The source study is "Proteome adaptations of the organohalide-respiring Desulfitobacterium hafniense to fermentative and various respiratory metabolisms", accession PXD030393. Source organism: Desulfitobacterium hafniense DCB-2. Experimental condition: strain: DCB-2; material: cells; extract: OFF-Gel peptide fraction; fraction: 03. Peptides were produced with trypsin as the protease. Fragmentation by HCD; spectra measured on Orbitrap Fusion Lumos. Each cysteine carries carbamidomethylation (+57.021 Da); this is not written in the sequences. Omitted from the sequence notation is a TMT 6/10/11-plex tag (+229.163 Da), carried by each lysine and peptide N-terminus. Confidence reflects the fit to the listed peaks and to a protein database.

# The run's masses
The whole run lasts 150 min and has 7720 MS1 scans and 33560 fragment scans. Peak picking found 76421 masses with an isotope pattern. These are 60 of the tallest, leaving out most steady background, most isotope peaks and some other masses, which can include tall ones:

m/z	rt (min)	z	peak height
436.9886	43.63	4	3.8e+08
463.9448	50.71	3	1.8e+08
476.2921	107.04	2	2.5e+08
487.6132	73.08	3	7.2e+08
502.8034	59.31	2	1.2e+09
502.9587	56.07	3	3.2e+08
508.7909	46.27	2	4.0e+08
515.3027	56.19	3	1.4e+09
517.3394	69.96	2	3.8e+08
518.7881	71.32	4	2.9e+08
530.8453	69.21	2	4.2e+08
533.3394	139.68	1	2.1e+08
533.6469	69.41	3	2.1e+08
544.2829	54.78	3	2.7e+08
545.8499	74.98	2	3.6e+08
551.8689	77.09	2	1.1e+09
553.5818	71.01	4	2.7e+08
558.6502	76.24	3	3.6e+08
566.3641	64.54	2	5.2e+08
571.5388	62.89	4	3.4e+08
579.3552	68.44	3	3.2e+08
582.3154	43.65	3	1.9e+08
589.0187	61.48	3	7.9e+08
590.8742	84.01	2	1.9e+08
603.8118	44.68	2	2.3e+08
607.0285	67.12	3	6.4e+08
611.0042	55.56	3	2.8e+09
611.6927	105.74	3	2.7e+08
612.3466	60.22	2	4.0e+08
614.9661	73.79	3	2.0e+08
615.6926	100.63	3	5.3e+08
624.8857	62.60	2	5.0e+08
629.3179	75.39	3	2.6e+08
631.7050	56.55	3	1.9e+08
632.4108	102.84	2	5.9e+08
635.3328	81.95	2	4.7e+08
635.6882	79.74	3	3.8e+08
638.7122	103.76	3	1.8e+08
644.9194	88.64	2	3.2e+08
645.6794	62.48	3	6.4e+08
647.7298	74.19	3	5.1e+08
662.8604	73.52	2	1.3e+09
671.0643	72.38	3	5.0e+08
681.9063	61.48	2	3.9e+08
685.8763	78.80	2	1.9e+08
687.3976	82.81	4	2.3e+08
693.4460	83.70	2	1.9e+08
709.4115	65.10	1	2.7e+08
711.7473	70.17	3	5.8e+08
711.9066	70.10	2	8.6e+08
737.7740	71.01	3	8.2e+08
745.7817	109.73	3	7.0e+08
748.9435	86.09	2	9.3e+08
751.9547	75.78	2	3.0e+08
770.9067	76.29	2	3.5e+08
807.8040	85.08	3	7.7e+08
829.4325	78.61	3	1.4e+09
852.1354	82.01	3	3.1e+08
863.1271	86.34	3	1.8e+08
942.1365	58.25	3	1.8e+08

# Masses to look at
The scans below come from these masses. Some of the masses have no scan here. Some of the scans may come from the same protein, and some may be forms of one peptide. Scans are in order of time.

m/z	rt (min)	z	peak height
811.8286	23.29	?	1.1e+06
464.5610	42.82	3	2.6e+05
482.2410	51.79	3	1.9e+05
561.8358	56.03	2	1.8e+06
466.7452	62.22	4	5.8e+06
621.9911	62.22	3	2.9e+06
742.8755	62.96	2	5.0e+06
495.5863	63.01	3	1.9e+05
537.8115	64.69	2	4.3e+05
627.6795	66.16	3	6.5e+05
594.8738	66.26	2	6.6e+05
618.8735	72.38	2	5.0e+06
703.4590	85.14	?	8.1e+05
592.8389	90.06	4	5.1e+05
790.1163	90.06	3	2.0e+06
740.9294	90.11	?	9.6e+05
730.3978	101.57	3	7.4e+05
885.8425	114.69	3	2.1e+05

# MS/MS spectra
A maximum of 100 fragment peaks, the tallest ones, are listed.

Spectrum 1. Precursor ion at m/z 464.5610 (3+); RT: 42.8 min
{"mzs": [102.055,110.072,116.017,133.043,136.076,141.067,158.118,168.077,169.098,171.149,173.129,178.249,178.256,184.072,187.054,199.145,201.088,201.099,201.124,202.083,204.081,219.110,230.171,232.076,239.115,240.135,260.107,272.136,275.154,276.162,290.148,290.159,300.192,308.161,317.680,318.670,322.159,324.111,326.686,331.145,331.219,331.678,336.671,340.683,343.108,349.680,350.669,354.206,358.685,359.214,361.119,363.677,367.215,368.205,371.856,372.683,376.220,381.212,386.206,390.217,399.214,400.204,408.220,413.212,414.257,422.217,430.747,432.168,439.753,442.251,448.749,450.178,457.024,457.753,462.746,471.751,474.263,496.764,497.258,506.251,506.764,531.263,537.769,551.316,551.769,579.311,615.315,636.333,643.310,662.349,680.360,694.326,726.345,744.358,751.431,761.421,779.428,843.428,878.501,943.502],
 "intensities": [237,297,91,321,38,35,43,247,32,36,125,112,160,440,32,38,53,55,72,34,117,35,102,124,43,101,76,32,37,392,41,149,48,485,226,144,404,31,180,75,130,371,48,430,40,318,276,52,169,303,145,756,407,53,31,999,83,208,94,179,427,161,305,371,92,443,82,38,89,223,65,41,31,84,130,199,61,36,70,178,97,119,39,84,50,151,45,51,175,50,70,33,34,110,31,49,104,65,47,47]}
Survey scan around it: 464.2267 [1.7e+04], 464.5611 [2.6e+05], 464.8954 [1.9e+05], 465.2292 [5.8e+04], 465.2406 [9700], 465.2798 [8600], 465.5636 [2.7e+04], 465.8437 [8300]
First choice: no confident match

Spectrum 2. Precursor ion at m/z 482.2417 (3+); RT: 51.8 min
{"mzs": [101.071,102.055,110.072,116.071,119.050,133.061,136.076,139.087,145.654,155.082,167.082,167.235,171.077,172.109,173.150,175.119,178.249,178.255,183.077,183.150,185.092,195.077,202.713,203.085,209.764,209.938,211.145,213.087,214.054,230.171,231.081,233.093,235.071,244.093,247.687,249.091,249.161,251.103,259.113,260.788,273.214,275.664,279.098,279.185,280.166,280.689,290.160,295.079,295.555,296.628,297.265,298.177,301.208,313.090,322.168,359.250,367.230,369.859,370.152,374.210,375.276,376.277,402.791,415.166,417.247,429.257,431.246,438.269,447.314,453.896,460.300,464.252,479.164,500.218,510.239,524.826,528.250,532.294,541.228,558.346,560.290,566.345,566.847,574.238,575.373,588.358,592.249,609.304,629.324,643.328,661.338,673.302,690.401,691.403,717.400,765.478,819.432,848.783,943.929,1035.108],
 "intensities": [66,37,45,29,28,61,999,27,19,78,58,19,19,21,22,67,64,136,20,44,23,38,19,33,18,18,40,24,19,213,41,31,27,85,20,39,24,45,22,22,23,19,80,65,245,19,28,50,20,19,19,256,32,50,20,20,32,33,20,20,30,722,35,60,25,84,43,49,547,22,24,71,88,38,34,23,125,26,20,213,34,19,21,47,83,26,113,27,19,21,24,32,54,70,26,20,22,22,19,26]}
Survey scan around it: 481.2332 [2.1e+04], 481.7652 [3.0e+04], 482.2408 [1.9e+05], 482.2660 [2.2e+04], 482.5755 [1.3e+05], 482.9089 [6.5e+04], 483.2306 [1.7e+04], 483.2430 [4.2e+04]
First choice: unassigned

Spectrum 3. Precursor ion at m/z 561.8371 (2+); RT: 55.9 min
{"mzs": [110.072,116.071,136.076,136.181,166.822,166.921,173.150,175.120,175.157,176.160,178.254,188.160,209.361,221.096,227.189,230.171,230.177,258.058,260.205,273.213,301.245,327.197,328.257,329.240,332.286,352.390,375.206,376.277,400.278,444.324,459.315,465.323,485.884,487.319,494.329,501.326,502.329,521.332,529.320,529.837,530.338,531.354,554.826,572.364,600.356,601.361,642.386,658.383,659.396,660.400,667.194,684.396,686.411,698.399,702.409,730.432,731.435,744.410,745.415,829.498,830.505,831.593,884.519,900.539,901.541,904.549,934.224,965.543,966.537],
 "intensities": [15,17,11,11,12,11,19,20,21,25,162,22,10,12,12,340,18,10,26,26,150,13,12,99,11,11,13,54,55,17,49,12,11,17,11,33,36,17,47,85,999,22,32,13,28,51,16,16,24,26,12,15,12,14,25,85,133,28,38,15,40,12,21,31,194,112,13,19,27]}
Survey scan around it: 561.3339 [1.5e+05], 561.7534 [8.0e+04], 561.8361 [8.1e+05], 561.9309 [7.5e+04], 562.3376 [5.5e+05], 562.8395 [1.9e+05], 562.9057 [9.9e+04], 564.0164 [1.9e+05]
First choice: no reliable match

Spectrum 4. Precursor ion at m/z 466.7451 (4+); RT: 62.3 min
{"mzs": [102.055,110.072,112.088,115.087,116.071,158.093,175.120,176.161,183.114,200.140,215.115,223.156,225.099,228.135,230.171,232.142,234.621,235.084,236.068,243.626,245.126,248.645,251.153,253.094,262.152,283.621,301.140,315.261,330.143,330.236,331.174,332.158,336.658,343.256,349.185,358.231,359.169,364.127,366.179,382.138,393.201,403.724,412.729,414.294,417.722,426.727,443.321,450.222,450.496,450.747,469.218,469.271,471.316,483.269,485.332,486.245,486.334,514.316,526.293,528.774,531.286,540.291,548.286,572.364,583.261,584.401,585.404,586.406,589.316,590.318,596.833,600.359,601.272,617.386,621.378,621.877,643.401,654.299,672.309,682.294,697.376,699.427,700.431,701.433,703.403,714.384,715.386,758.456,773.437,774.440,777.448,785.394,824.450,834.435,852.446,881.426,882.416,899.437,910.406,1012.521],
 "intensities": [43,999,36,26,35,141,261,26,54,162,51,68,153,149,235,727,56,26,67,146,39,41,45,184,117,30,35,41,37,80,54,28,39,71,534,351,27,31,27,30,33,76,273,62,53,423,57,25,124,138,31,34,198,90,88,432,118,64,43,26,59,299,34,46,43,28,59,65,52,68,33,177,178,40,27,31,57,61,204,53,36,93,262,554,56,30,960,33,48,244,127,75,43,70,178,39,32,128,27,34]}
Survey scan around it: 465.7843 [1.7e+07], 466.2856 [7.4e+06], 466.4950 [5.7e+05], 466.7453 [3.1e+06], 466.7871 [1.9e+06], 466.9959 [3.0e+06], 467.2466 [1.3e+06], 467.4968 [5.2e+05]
First choice: QIEDHINLADHSSR
Est. probability: 0.99
Runners-up: n/a
Fragment matches:
| m/z | ion |
|---|---|
| 102.055 | immonium E |
| 110.072 | immonium H |
| 112.088 | immonium R-NH3 |
| 158.093 | y1-NH3 |
| 175.120 | y1 |
| 200.140 | internal IN-CO |
| 223.156 | internal HI-CO |
| 225.099 | internal HS |
| 228.135 | internal IN |
| 230.171 | tag ion |
| 234.621 | y4-H2O^2 |
| 243.626 | y4^2 |
| 245.126 | y2-NH3 |
| 251.153 | internal HI |
| 253.094 | internal DH |
| 262.152 | y2 |
| 301.140 | y5^2 |
| 330.236 | a1 |
| 331.174 | y3-H2O |
| 332.158 | y3-NH3 |
| 336.658 | y6^2 |
| 349.185 | y3 |
| 358.231 | b1 |
| 364.127 | internal EDH-H2O |
| 366.179 | internal DHI |
| 382.138 | internal EDH |
| 393.201 | y7^2 |
| 417.722 | b5-H2O^2 |
| 426.727 | b5^2 |
| 443.321 | a2 |
| 450.222 | y8^2 |
| 469.218 | y4-NH3 |
| 471.316 | b2 |
| 483.269 | b6^2 |
| 486.245 | y4 |
| 531.286 | b7-H2O^2 |
| 540.291 | b7^2 |
| 572.364 | a3 |
| 583.261 | y5-H2O |
| 596.833 | b8^2 |
| 600.359 | b3 |
| 601.272 | y5 |
| 654.299 | y6-H2O |
| 672.309 | y6 |
| 697.376 | b4-H2O |
| 715.386 | b4 |
| 785.394 | y7 |
| 824.450 | a5 |
| 834.435 | b5-H2O |
| 852.446 | b5 |
| 881.426 | y8-H2O |
| 882.416 | y8-NH3 |
| 899.437 | y8 |
| 1012.521 | y9 |

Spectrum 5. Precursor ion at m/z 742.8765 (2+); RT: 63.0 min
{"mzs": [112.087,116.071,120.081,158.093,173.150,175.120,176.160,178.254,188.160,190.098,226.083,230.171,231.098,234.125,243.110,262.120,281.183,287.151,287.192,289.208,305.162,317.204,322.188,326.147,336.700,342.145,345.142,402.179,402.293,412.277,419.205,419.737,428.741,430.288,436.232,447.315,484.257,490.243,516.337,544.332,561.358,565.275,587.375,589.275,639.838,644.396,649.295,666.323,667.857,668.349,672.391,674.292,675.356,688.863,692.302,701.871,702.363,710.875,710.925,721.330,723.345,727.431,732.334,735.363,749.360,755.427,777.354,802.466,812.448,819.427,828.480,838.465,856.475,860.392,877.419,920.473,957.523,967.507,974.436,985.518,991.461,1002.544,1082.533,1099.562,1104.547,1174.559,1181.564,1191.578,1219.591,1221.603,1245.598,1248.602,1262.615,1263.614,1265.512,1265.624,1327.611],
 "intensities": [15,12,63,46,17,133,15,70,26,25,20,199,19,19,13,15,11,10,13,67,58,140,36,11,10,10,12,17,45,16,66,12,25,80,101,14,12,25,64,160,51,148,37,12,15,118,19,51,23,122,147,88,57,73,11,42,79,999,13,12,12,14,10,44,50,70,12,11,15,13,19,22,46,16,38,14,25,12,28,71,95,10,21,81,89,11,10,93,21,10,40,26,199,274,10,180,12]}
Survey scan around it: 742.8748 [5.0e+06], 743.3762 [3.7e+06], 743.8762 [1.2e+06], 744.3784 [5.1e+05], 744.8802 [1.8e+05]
First choice: SLNQM[+15.9949]TENFR
Est. probability: 0.99
Runners-up: n/a
Fragment matches:
| m/z | ion |
|---|---|
| 112.087 | immonium R-NH3 |
| 120.081 | immonium F |
| 158.093 | y1-NH3 |
| 175.120 | y1 |
| 230.171 | tag ion |
| 289.208 | a1 |
| 305.162 | y2-NH3 |
| 317.204 | b1 |
| 322.188 | y2 |
| 345.142 | internal TEN |
| 402.293 | a2 |
| 412.277 | b2-H2O |
| 419.205 | y3-NH3 |
| 430.288 | b2 |
| 436.232 | y3 |
| 516.337 | a3 |
| 544.332 | b3 |
| 565.275 | y4 |
| 644.396 | a4 |
| 649.295 | y5-NH3 |
| 666.323 | y5 |
| 672.391 | b4 |
| 710.875 | precursor-CH4SO^2 |
| 749.360 | y6-CH4SO |
| 755.427 | b5-CH4SO |
| 819.427 | b5 |
| 856.475 | b6-CH4SO |
| 877.419 | y7-CH4SO |
| 920.473 | b6 |
| 985.518 | b7-CH4SO |
| 991.461 | y8-CH4SO |
| 1099.562 | b8-CH4SO |
| 1104.547 | y9-CH4SO |

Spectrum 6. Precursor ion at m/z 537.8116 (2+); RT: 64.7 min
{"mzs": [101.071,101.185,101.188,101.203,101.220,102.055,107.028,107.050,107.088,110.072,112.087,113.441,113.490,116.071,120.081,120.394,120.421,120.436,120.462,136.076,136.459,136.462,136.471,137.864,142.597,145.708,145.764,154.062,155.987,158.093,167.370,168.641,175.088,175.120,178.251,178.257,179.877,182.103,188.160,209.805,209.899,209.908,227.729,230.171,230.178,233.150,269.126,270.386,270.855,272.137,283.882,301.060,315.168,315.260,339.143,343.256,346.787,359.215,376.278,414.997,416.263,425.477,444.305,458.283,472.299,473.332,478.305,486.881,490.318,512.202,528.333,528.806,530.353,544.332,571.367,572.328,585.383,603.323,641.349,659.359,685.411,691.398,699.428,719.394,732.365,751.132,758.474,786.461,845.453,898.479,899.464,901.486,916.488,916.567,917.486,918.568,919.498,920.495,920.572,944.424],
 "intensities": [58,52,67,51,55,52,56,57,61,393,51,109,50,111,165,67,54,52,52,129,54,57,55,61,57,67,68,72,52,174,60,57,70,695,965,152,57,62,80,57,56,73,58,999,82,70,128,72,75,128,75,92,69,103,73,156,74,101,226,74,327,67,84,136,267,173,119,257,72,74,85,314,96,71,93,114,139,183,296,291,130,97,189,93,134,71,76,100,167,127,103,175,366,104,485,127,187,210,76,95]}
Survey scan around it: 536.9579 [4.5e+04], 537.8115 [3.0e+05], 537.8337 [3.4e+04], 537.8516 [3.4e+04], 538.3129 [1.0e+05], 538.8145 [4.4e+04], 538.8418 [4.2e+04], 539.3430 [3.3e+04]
First choice: LEISNNR
Est. probability: 0.85
Runners-up: other (0.15)
Fragment matches:
| m/z | ion |
|---|---|
| 102.055 | immonium E |
| 112.087 | immonium R-NH3 |
| 158.093 | y1-NH3 |
| 175.120 | y1 |
| 230.171 | tag ion |
| 272.137 | y2-NH3 |
| 315.260 | a1 |
| 343.256 | b1 |
| 444.305 | a2 |
| 472.299 | b2 |
| 528.806 | precursor-H2O^2 |
| 585.383 | b3 |
| 603.323 | y5 |
| 732.365 | y6 |
| 786.461 | b5 |

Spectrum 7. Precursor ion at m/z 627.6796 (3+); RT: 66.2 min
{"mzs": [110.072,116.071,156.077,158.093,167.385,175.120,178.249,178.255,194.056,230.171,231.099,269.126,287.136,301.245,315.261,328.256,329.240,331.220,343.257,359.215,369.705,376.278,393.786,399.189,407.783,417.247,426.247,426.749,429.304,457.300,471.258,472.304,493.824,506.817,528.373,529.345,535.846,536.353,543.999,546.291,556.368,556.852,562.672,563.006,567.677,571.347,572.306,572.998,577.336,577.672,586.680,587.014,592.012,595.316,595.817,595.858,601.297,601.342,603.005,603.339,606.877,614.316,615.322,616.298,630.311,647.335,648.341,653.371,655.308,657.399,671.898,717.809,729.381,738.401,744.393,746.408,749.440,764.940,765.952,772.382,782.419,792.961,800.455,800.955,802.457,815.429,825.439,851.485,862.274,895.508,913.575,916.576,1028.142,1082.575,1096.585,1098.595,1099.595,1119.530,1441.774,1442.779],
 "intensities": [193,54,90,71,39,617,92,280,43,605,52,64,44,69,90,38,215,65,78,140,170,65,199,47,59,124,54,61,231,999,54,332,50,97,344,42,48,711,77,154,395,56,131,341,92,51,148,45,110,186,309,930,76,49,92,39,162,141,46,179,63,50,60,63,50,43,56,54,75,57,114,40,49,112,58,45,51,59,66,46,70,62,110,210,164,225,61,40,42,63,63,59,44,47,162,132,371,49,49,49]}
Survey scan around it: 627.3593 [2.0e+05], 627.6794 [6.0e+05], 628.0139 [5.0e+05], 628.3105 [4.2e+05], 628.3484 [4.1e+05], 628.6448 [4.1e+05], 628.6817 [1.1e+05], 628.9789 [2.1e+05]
First choice: not identified

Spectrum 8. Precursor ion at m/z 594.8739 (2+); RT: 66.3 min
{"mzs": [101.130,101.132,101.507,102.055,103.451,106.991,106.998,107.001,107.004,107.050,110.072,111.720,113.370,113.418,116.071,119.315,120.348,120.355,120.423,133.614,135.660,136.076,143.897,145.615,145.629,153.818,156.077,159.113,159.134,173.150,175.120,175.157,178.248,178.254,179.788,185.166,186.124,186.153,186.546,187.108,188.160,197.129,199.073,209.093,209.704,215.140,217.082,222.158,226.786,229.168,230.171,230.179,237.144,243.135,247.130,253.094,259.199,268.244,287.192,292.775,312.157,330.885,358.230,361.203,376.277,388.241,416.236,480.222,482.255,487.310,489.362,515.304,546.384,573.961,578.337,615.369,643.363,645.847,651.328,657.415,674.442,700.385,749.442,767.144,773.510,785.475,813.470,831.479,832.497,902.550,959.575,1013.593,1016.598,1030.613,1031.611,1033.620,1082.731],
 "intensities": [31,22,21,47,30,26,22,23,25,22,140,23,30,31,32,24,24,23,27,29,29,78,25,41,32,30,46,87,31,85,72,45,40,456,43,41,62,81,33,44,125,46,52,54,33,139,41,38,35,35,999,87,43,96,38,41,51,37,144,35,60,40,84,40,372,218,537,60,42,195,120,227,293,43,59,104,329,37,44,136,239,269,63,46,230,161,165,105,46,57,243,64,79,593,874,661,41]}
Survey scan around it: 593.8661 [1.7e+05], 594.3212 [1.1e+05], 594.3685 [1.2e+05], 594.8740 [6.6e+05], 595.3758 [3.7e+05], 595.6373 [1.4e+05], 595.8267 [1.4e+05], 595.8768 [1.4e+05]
First choice: GEVQGLK
Est. probability: 0.99
Runners-up: n/a
Fragment matches:
| m/z | ion |
|---|---|
| 102.055 | immonium E |
| 230.171 | tag ion |
| 259.199 | a1 |
| 287.192 | b1 |
| 376.277 | y1 |
| 388.241 | a2 |
| 416.236 | b2 |
| 487.310 | a3 |
| 489.362 | y2 |
| 515.304 | b3 |
| 546.384 | y3 |
| 615.369 | a4 |
| 643.363 | b4 |
| 657.415 | y4-NH3 |
| 674.442 | y4 |
| 700.385 | b5 |
| 773.510 | y5 |
| 785.475 | a6 |
| 813.470 | b6 |
| 902.550 | y6 |

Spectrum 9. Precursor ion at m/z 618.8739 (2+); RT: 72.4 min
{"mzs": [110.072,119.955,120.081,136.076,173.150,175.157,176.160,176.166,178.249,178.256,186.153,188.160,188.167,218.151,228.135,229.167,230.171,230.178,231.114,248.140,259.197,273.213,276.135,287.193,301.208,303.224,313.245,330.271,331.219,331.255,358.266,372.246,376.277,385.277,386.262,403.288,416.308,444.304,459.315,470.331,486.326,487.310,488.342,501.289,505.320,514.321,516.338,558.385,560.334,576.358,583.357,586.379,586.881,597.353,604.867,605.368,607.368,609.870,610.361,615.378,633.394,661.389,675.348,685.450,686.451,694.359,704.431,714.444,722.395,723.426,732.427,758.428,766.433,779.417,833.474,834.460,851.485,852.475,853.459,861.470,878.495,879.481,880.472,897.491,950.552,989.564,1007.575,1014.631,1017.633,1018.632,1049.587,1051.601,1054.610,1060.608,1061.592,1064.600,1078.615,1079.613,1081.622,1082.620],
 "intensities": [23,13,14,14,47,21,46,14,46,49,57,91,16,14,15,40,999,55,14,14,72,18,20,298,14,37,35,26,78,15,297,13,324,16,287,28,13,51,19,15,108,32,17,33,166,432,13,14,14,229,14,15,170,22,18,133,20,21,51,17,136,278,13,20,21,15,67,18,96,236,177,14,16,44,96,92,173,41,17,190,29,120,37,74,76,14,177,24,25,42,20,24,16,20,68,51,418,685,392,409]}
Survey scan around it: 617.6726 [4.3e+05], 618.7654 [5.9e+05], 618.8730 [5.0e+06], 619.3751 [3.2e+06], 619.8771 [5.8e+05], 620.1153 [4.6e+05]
First choice: GVQFAEK
Est. probability: 0.99
Runners-up: n/a
Fragment matches:
| m/z | ion |
|---|---|
| 120.081 | immonium F |
| 230.171 | tag ion |
| 259.197 | a1 |
| 287.193 | b1 |
| 358.266 | a2 |
| 376.277 | y1 |
| 386.262 | b2 |
| 486.326 | a3 |
| 487.310 | y2-H2O |
| 505.320 | y2 |
| 514.321 | b3 |
| 576.358 | y3 |
| 609.870 | precursor-H2O^2 |
| 610.361 | precursor-NH3^2 |
| 633.394 | a4 |
| 661.389 | b4 |
| 704.431 | a5 |
| 723.426 | y4 |
| 732.427 | b5 |
| 833.474 | y5-H2O |
| 834.460 | y5-NH3 |
| 851.485 | y5 |
| 861.470 | b6 |
| 950.552 | y6 |

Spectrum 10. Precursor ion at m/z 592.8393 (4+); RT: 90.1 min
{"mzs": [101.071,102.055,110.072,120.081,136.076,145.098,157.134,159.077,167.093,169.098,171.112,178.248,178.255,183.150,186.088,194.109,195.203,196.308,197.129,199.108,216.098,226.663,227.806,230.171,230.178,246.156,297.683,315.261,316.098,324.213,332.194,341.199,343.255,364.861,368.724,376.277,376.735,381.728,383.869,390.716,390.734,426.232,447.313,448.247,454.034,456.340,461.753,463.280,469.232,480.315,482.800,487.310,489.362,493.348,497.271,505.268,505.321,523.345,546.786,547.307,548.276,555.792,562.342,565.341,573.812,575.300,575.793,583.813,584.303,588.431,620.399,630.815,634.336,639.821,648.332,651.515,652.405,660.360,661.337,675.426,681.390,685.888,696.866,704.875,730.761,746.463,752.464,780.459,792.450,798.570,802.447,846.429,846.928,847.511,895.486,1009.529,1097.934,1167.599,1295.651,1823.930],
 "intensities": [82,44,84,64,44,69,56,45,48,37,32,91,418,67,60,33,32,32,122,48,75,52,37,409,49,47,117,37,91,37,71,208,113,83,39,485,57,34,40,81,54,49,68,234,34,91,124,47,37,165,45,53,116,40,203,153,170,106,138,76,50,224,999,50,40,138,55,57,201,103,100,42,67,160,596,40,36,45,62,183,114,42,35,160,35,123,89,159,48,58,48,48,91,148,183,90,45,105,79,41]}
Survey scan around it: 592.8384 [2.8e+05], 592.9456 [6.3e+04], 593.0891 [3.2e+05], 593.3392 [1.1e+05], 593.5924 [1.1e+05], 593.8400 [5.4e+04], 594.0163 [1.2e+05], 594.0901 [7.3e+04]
First choice: IHNSVDNTGQIITALGEK
Est. probability: 0.99
Runners-up: n/a
Fragment matches:
| m/z | ion |
|---|---|
| 101.071 | immonium Q |
| 102.055 | immonium E |
| 110.072 | immonium H |
| 159.077 | internal TG |
| 171.112 | internal LG |
| 186.088 | internal GQ |
| 216.098 | internal NT |
| 230.171 | tag ion |
| 297.683 | b3^2 |
| 315.261 | a1 |
| 332.194 | b4-H2O^2 |
| 341.199 | b4^2 |
| 343.255 | b1 |
| 376.277 | y1 |
| 381.728 | b5-H2O^2 |
| 390.734 | b5^2 |
| 448.247 | b6^2 |
| 480.315 | b2 |
| 487.310 | y2-H2O |
| 505.268 | b7^2 |
| 505.321 | y2 |
| 546.786 | b8-H2O^2 |
| 555.792 | b8^2 |
| 562.342 | y3 |
| 575.300 | b9-H2O^2 |
| 575.793 | b9-NH3^2 |
| 584.303 | b9^2 |
| 639.821 | b10-NH3^2 |
| 648.332 | b10^2 |
| 675.426 | y4 |
| 681.390 | b4 |
| 704.875 | b11^2 |
| 746.463 | y5 |
| 752.464 | a5 |
| 780.459 | b5 |
| 847.511 | y6 |
| 895.486 | b6 |
| 1009.529 | b7 |
| 1167.599 | b9 |
| 1295.651 | b10 |

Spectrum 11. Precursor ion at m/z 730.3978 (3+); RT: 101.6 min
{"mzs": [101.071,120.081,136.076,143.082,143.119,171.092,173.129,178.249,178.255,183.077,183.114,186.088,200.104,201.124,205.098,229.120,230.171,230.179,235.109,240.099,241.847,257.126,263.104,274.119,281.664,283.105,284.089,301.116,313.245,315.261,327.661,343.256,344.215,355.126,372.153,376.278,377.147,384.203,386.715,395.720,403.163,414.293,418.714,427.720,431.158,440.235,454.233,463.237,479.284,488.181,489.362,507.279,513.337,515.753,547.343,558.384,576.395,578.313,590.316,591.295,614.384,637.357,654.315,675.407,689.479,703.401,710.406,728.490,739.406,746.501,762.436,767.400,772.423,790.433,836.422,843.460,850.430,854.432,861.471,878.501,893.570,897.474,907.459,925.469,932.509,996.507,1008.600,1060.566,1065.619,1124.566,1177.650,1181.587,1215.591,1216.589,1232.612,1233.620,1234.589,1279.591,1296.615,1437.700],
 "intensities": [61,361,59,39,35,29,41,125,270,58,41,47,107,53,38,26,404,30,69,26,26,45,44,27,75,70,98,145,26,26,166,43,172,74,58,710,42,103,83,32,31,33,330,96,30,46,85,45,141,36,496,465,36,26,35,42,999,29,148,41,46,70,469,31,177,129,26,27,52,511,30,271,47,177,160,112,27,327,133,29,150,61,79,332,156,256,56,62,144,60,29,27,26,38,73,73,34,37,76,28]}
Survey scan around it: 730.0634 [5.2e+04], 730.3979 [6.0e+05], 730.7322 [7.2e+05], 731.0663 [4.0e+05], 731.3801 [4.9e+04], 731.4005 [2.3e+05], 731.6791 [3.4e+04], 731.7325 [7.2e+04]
First choice: NYM[+15.9949]LSAAQGDFGLSLK
Est. probability: 0.99
Runners-up: n/a
Fragment matches:
| m/z | ion |
|---|---|
| 101.071 | immonium Q |
| 120.081 | immonium F |
| 136.076 | immonium Y |
| 143.082 | internal AA |
| 173.129 | internal LS-CO |
| 183.114 | internal LS-H2O |
| 186.088 | internal QG |
| 200.104 | internal AQ |
| 201.124 | internal LS |
| 205.098 | internal FG |
| 230.171 | tag ion |
| 235.109 | internal DF-CO |
| 257.126 | internal AQG |
| 263.104 | internal DF |
| 301.116 | internal QGD |
| 344.215 | b1 |
| 372.153 | internal AQGD |
| 376.278 | y1 |
| 377.147 | internal GDFG |
| 479.284 | a2 |
| 489.362 | y2 |
| 507.279 | b2 |
| 558.384 | y3-H2O |
| 576.395 | y3 |
| 590.316 | b3-CH4SO |
| 654.315 | b3 |
| 689.479 | y4 |
| 703.401 | b4-CH4SO |
| 728.490 | y5-H2O |
| 739.406 | a4 |
| 746.501 | y5 |
| 767.400 | b4 |
| 790.433 | b5-CH4SO |
| 836.422 | b5-H2O |
| 854.432 | b5 |
| 861.471 | b6-CH4SO |
| 893.570 | y6 |
| 897.474 | a6 |
| 907.459 | b6-H2O |
| 925.469 | b6 |
| 932.509 | b7-CH4SO |
| 996.507 | b7 |
| 1008.600 | y7 |
| 1060.566 | b8-CH4SO |
| 1065.619 | y8 |
| 1124.566 | b8 |
| 1181.587 | b9 |
| 1232.612 | b10-CH4SO |
| 1233.620 | b10-CH4SO M+1 |
| 1279.591 | b10-NH3 |
| 1296.615 | b10 |

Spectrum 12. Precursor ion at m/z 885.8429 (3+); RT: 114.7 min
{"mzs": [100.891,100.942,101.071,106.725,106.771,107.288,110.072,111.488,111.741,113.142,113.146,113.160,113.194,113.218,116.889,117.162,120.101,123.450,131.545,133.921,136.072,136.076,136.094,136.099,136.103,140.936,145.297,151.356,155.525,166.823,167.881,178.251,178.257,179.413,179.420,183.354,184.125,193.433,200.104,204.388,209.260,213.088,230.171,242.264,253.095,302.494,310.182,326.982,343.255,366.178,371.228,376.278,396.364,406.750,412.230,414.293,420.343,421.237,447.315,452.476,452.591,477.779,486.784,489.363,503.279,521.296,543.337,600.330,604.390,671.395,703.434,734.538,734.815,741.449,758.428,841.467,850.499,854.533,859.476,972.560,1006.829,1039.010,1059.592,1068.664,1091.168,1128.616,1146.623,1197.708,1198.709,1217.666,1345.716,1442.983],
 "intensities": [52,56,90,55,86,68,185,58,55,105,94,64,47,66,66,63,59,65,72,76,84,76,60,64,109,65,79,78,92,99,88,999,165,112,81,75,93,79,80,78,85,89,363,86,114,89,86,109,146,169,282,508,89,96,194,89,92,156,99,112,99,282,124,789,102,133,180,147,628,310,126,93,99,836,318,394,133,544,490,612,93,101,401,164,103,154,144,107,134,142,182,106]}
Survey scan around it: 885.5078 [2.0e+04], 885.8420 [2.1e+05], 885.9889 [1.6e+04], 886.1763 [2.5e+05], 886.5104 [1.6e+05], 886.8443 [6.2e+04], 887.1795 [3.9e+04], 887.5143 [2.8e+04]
First choice: LAEQSTLSSAQIETIIHDIK
Est. probability: 0.99
Runners-up: n/a
Fragment matches:
| m/z | ion |
|---|---|
| 101.071 | immonium Q |
| 110.072 | immonium H |
| 200.104 | internal AQ |
| 230.171 | tag ion |
| 253.095 | internal HD |
| 343.255 | b1 |
| 366.178 | internal IHD |
| 371.228 | y4^2 |
| 376.278 | y1 |
| 414.293 | b2 |
| 489.363 | y2 |
| 543.337 | b3 |
| 604.390 | y3 |
| 671.395 | b4 |
| 741.449 | y4 |
| 758.428 | b5 |
| 841.467 | b6-H2O |
| 854.533 | y5 |
| 859.476 | b6 |
| 972.560 | b7 |
| 1059.592 | b8 |
| 1068.664 | y7 |
| 1128.616 | b9-H2O |
| 1146.623 | b9 |
| 1197.708 | y8 |
| 1198.709 | y8 M+1 |
| 1217.666 | b10 |
| 1345.716 | b11 |

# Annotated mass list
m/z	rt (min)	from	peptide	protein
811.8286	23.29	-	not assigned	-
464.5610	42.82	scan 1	not assigned	-
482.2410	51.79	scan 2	not assigned	-
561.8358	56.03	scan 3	not assigned	-
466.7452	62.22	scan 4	QIEDHINLADHSSR	Methyl-accepting chemotaxis sensory transducer (B8FVG5)
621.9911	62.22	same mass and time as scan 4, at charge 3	QIEDHINLADHSSR	Methyl-accepting chemotaxis sensory transducer (B8FVG5)
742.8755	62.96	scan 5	SLNQM[+15.9949]TENFR	Methyl-accepting chemotaxis sensory transducer (B8FVG5)
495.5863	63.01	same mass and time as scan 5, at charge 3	SLNQM[+15.9949]TENFR	Methyl-accepting chemotaxis sensory transducer (B8FVG5)
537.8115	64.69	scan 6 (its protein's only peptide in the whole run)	LEISNNR	Transposase (Q24RY6) (rests on one peptide)
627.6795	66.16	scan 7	not assigned	-
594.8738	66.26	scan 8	GEVQGLK	Uncharacterized protein (B8FY40)
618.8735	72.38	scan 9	GVQFAEK	Methyl-accepting chemotaxis sensory transducer (B8FVG5)
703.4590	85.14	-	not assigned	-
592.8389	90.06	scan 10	IHNSVDNTGQIITALGEK	Methyl-accepting chemotaxis sensory transducer (B8FVG5)
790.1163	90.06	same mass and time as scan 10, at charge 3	IHNSVDNTGQIITALGEK	Methyl-accepting chemotaxis sensory transducer (B8FVG5)
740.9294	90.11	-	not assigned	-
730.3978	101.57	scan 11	NYM[+15.9949]LSAAQGDFGLSLK	Binding-protein-dependent transport systems inner membrane component (B8FZY2)
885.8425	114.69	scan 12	LAEQSTLSSAQIETIIHDIK	Methyl-accepting chemotaxis sensory transducer (B8FVG5)

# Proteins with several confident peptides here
- Scans 4, 5, 9, 10 and 12: 5 peptides of Methyl-accepting chemotaxis sensory transducer (Dhaf_4362, B8FVG5). These scans cover residues 95-101, 126-135, 203-216, 239-256 and 305-324 of its 445 residues.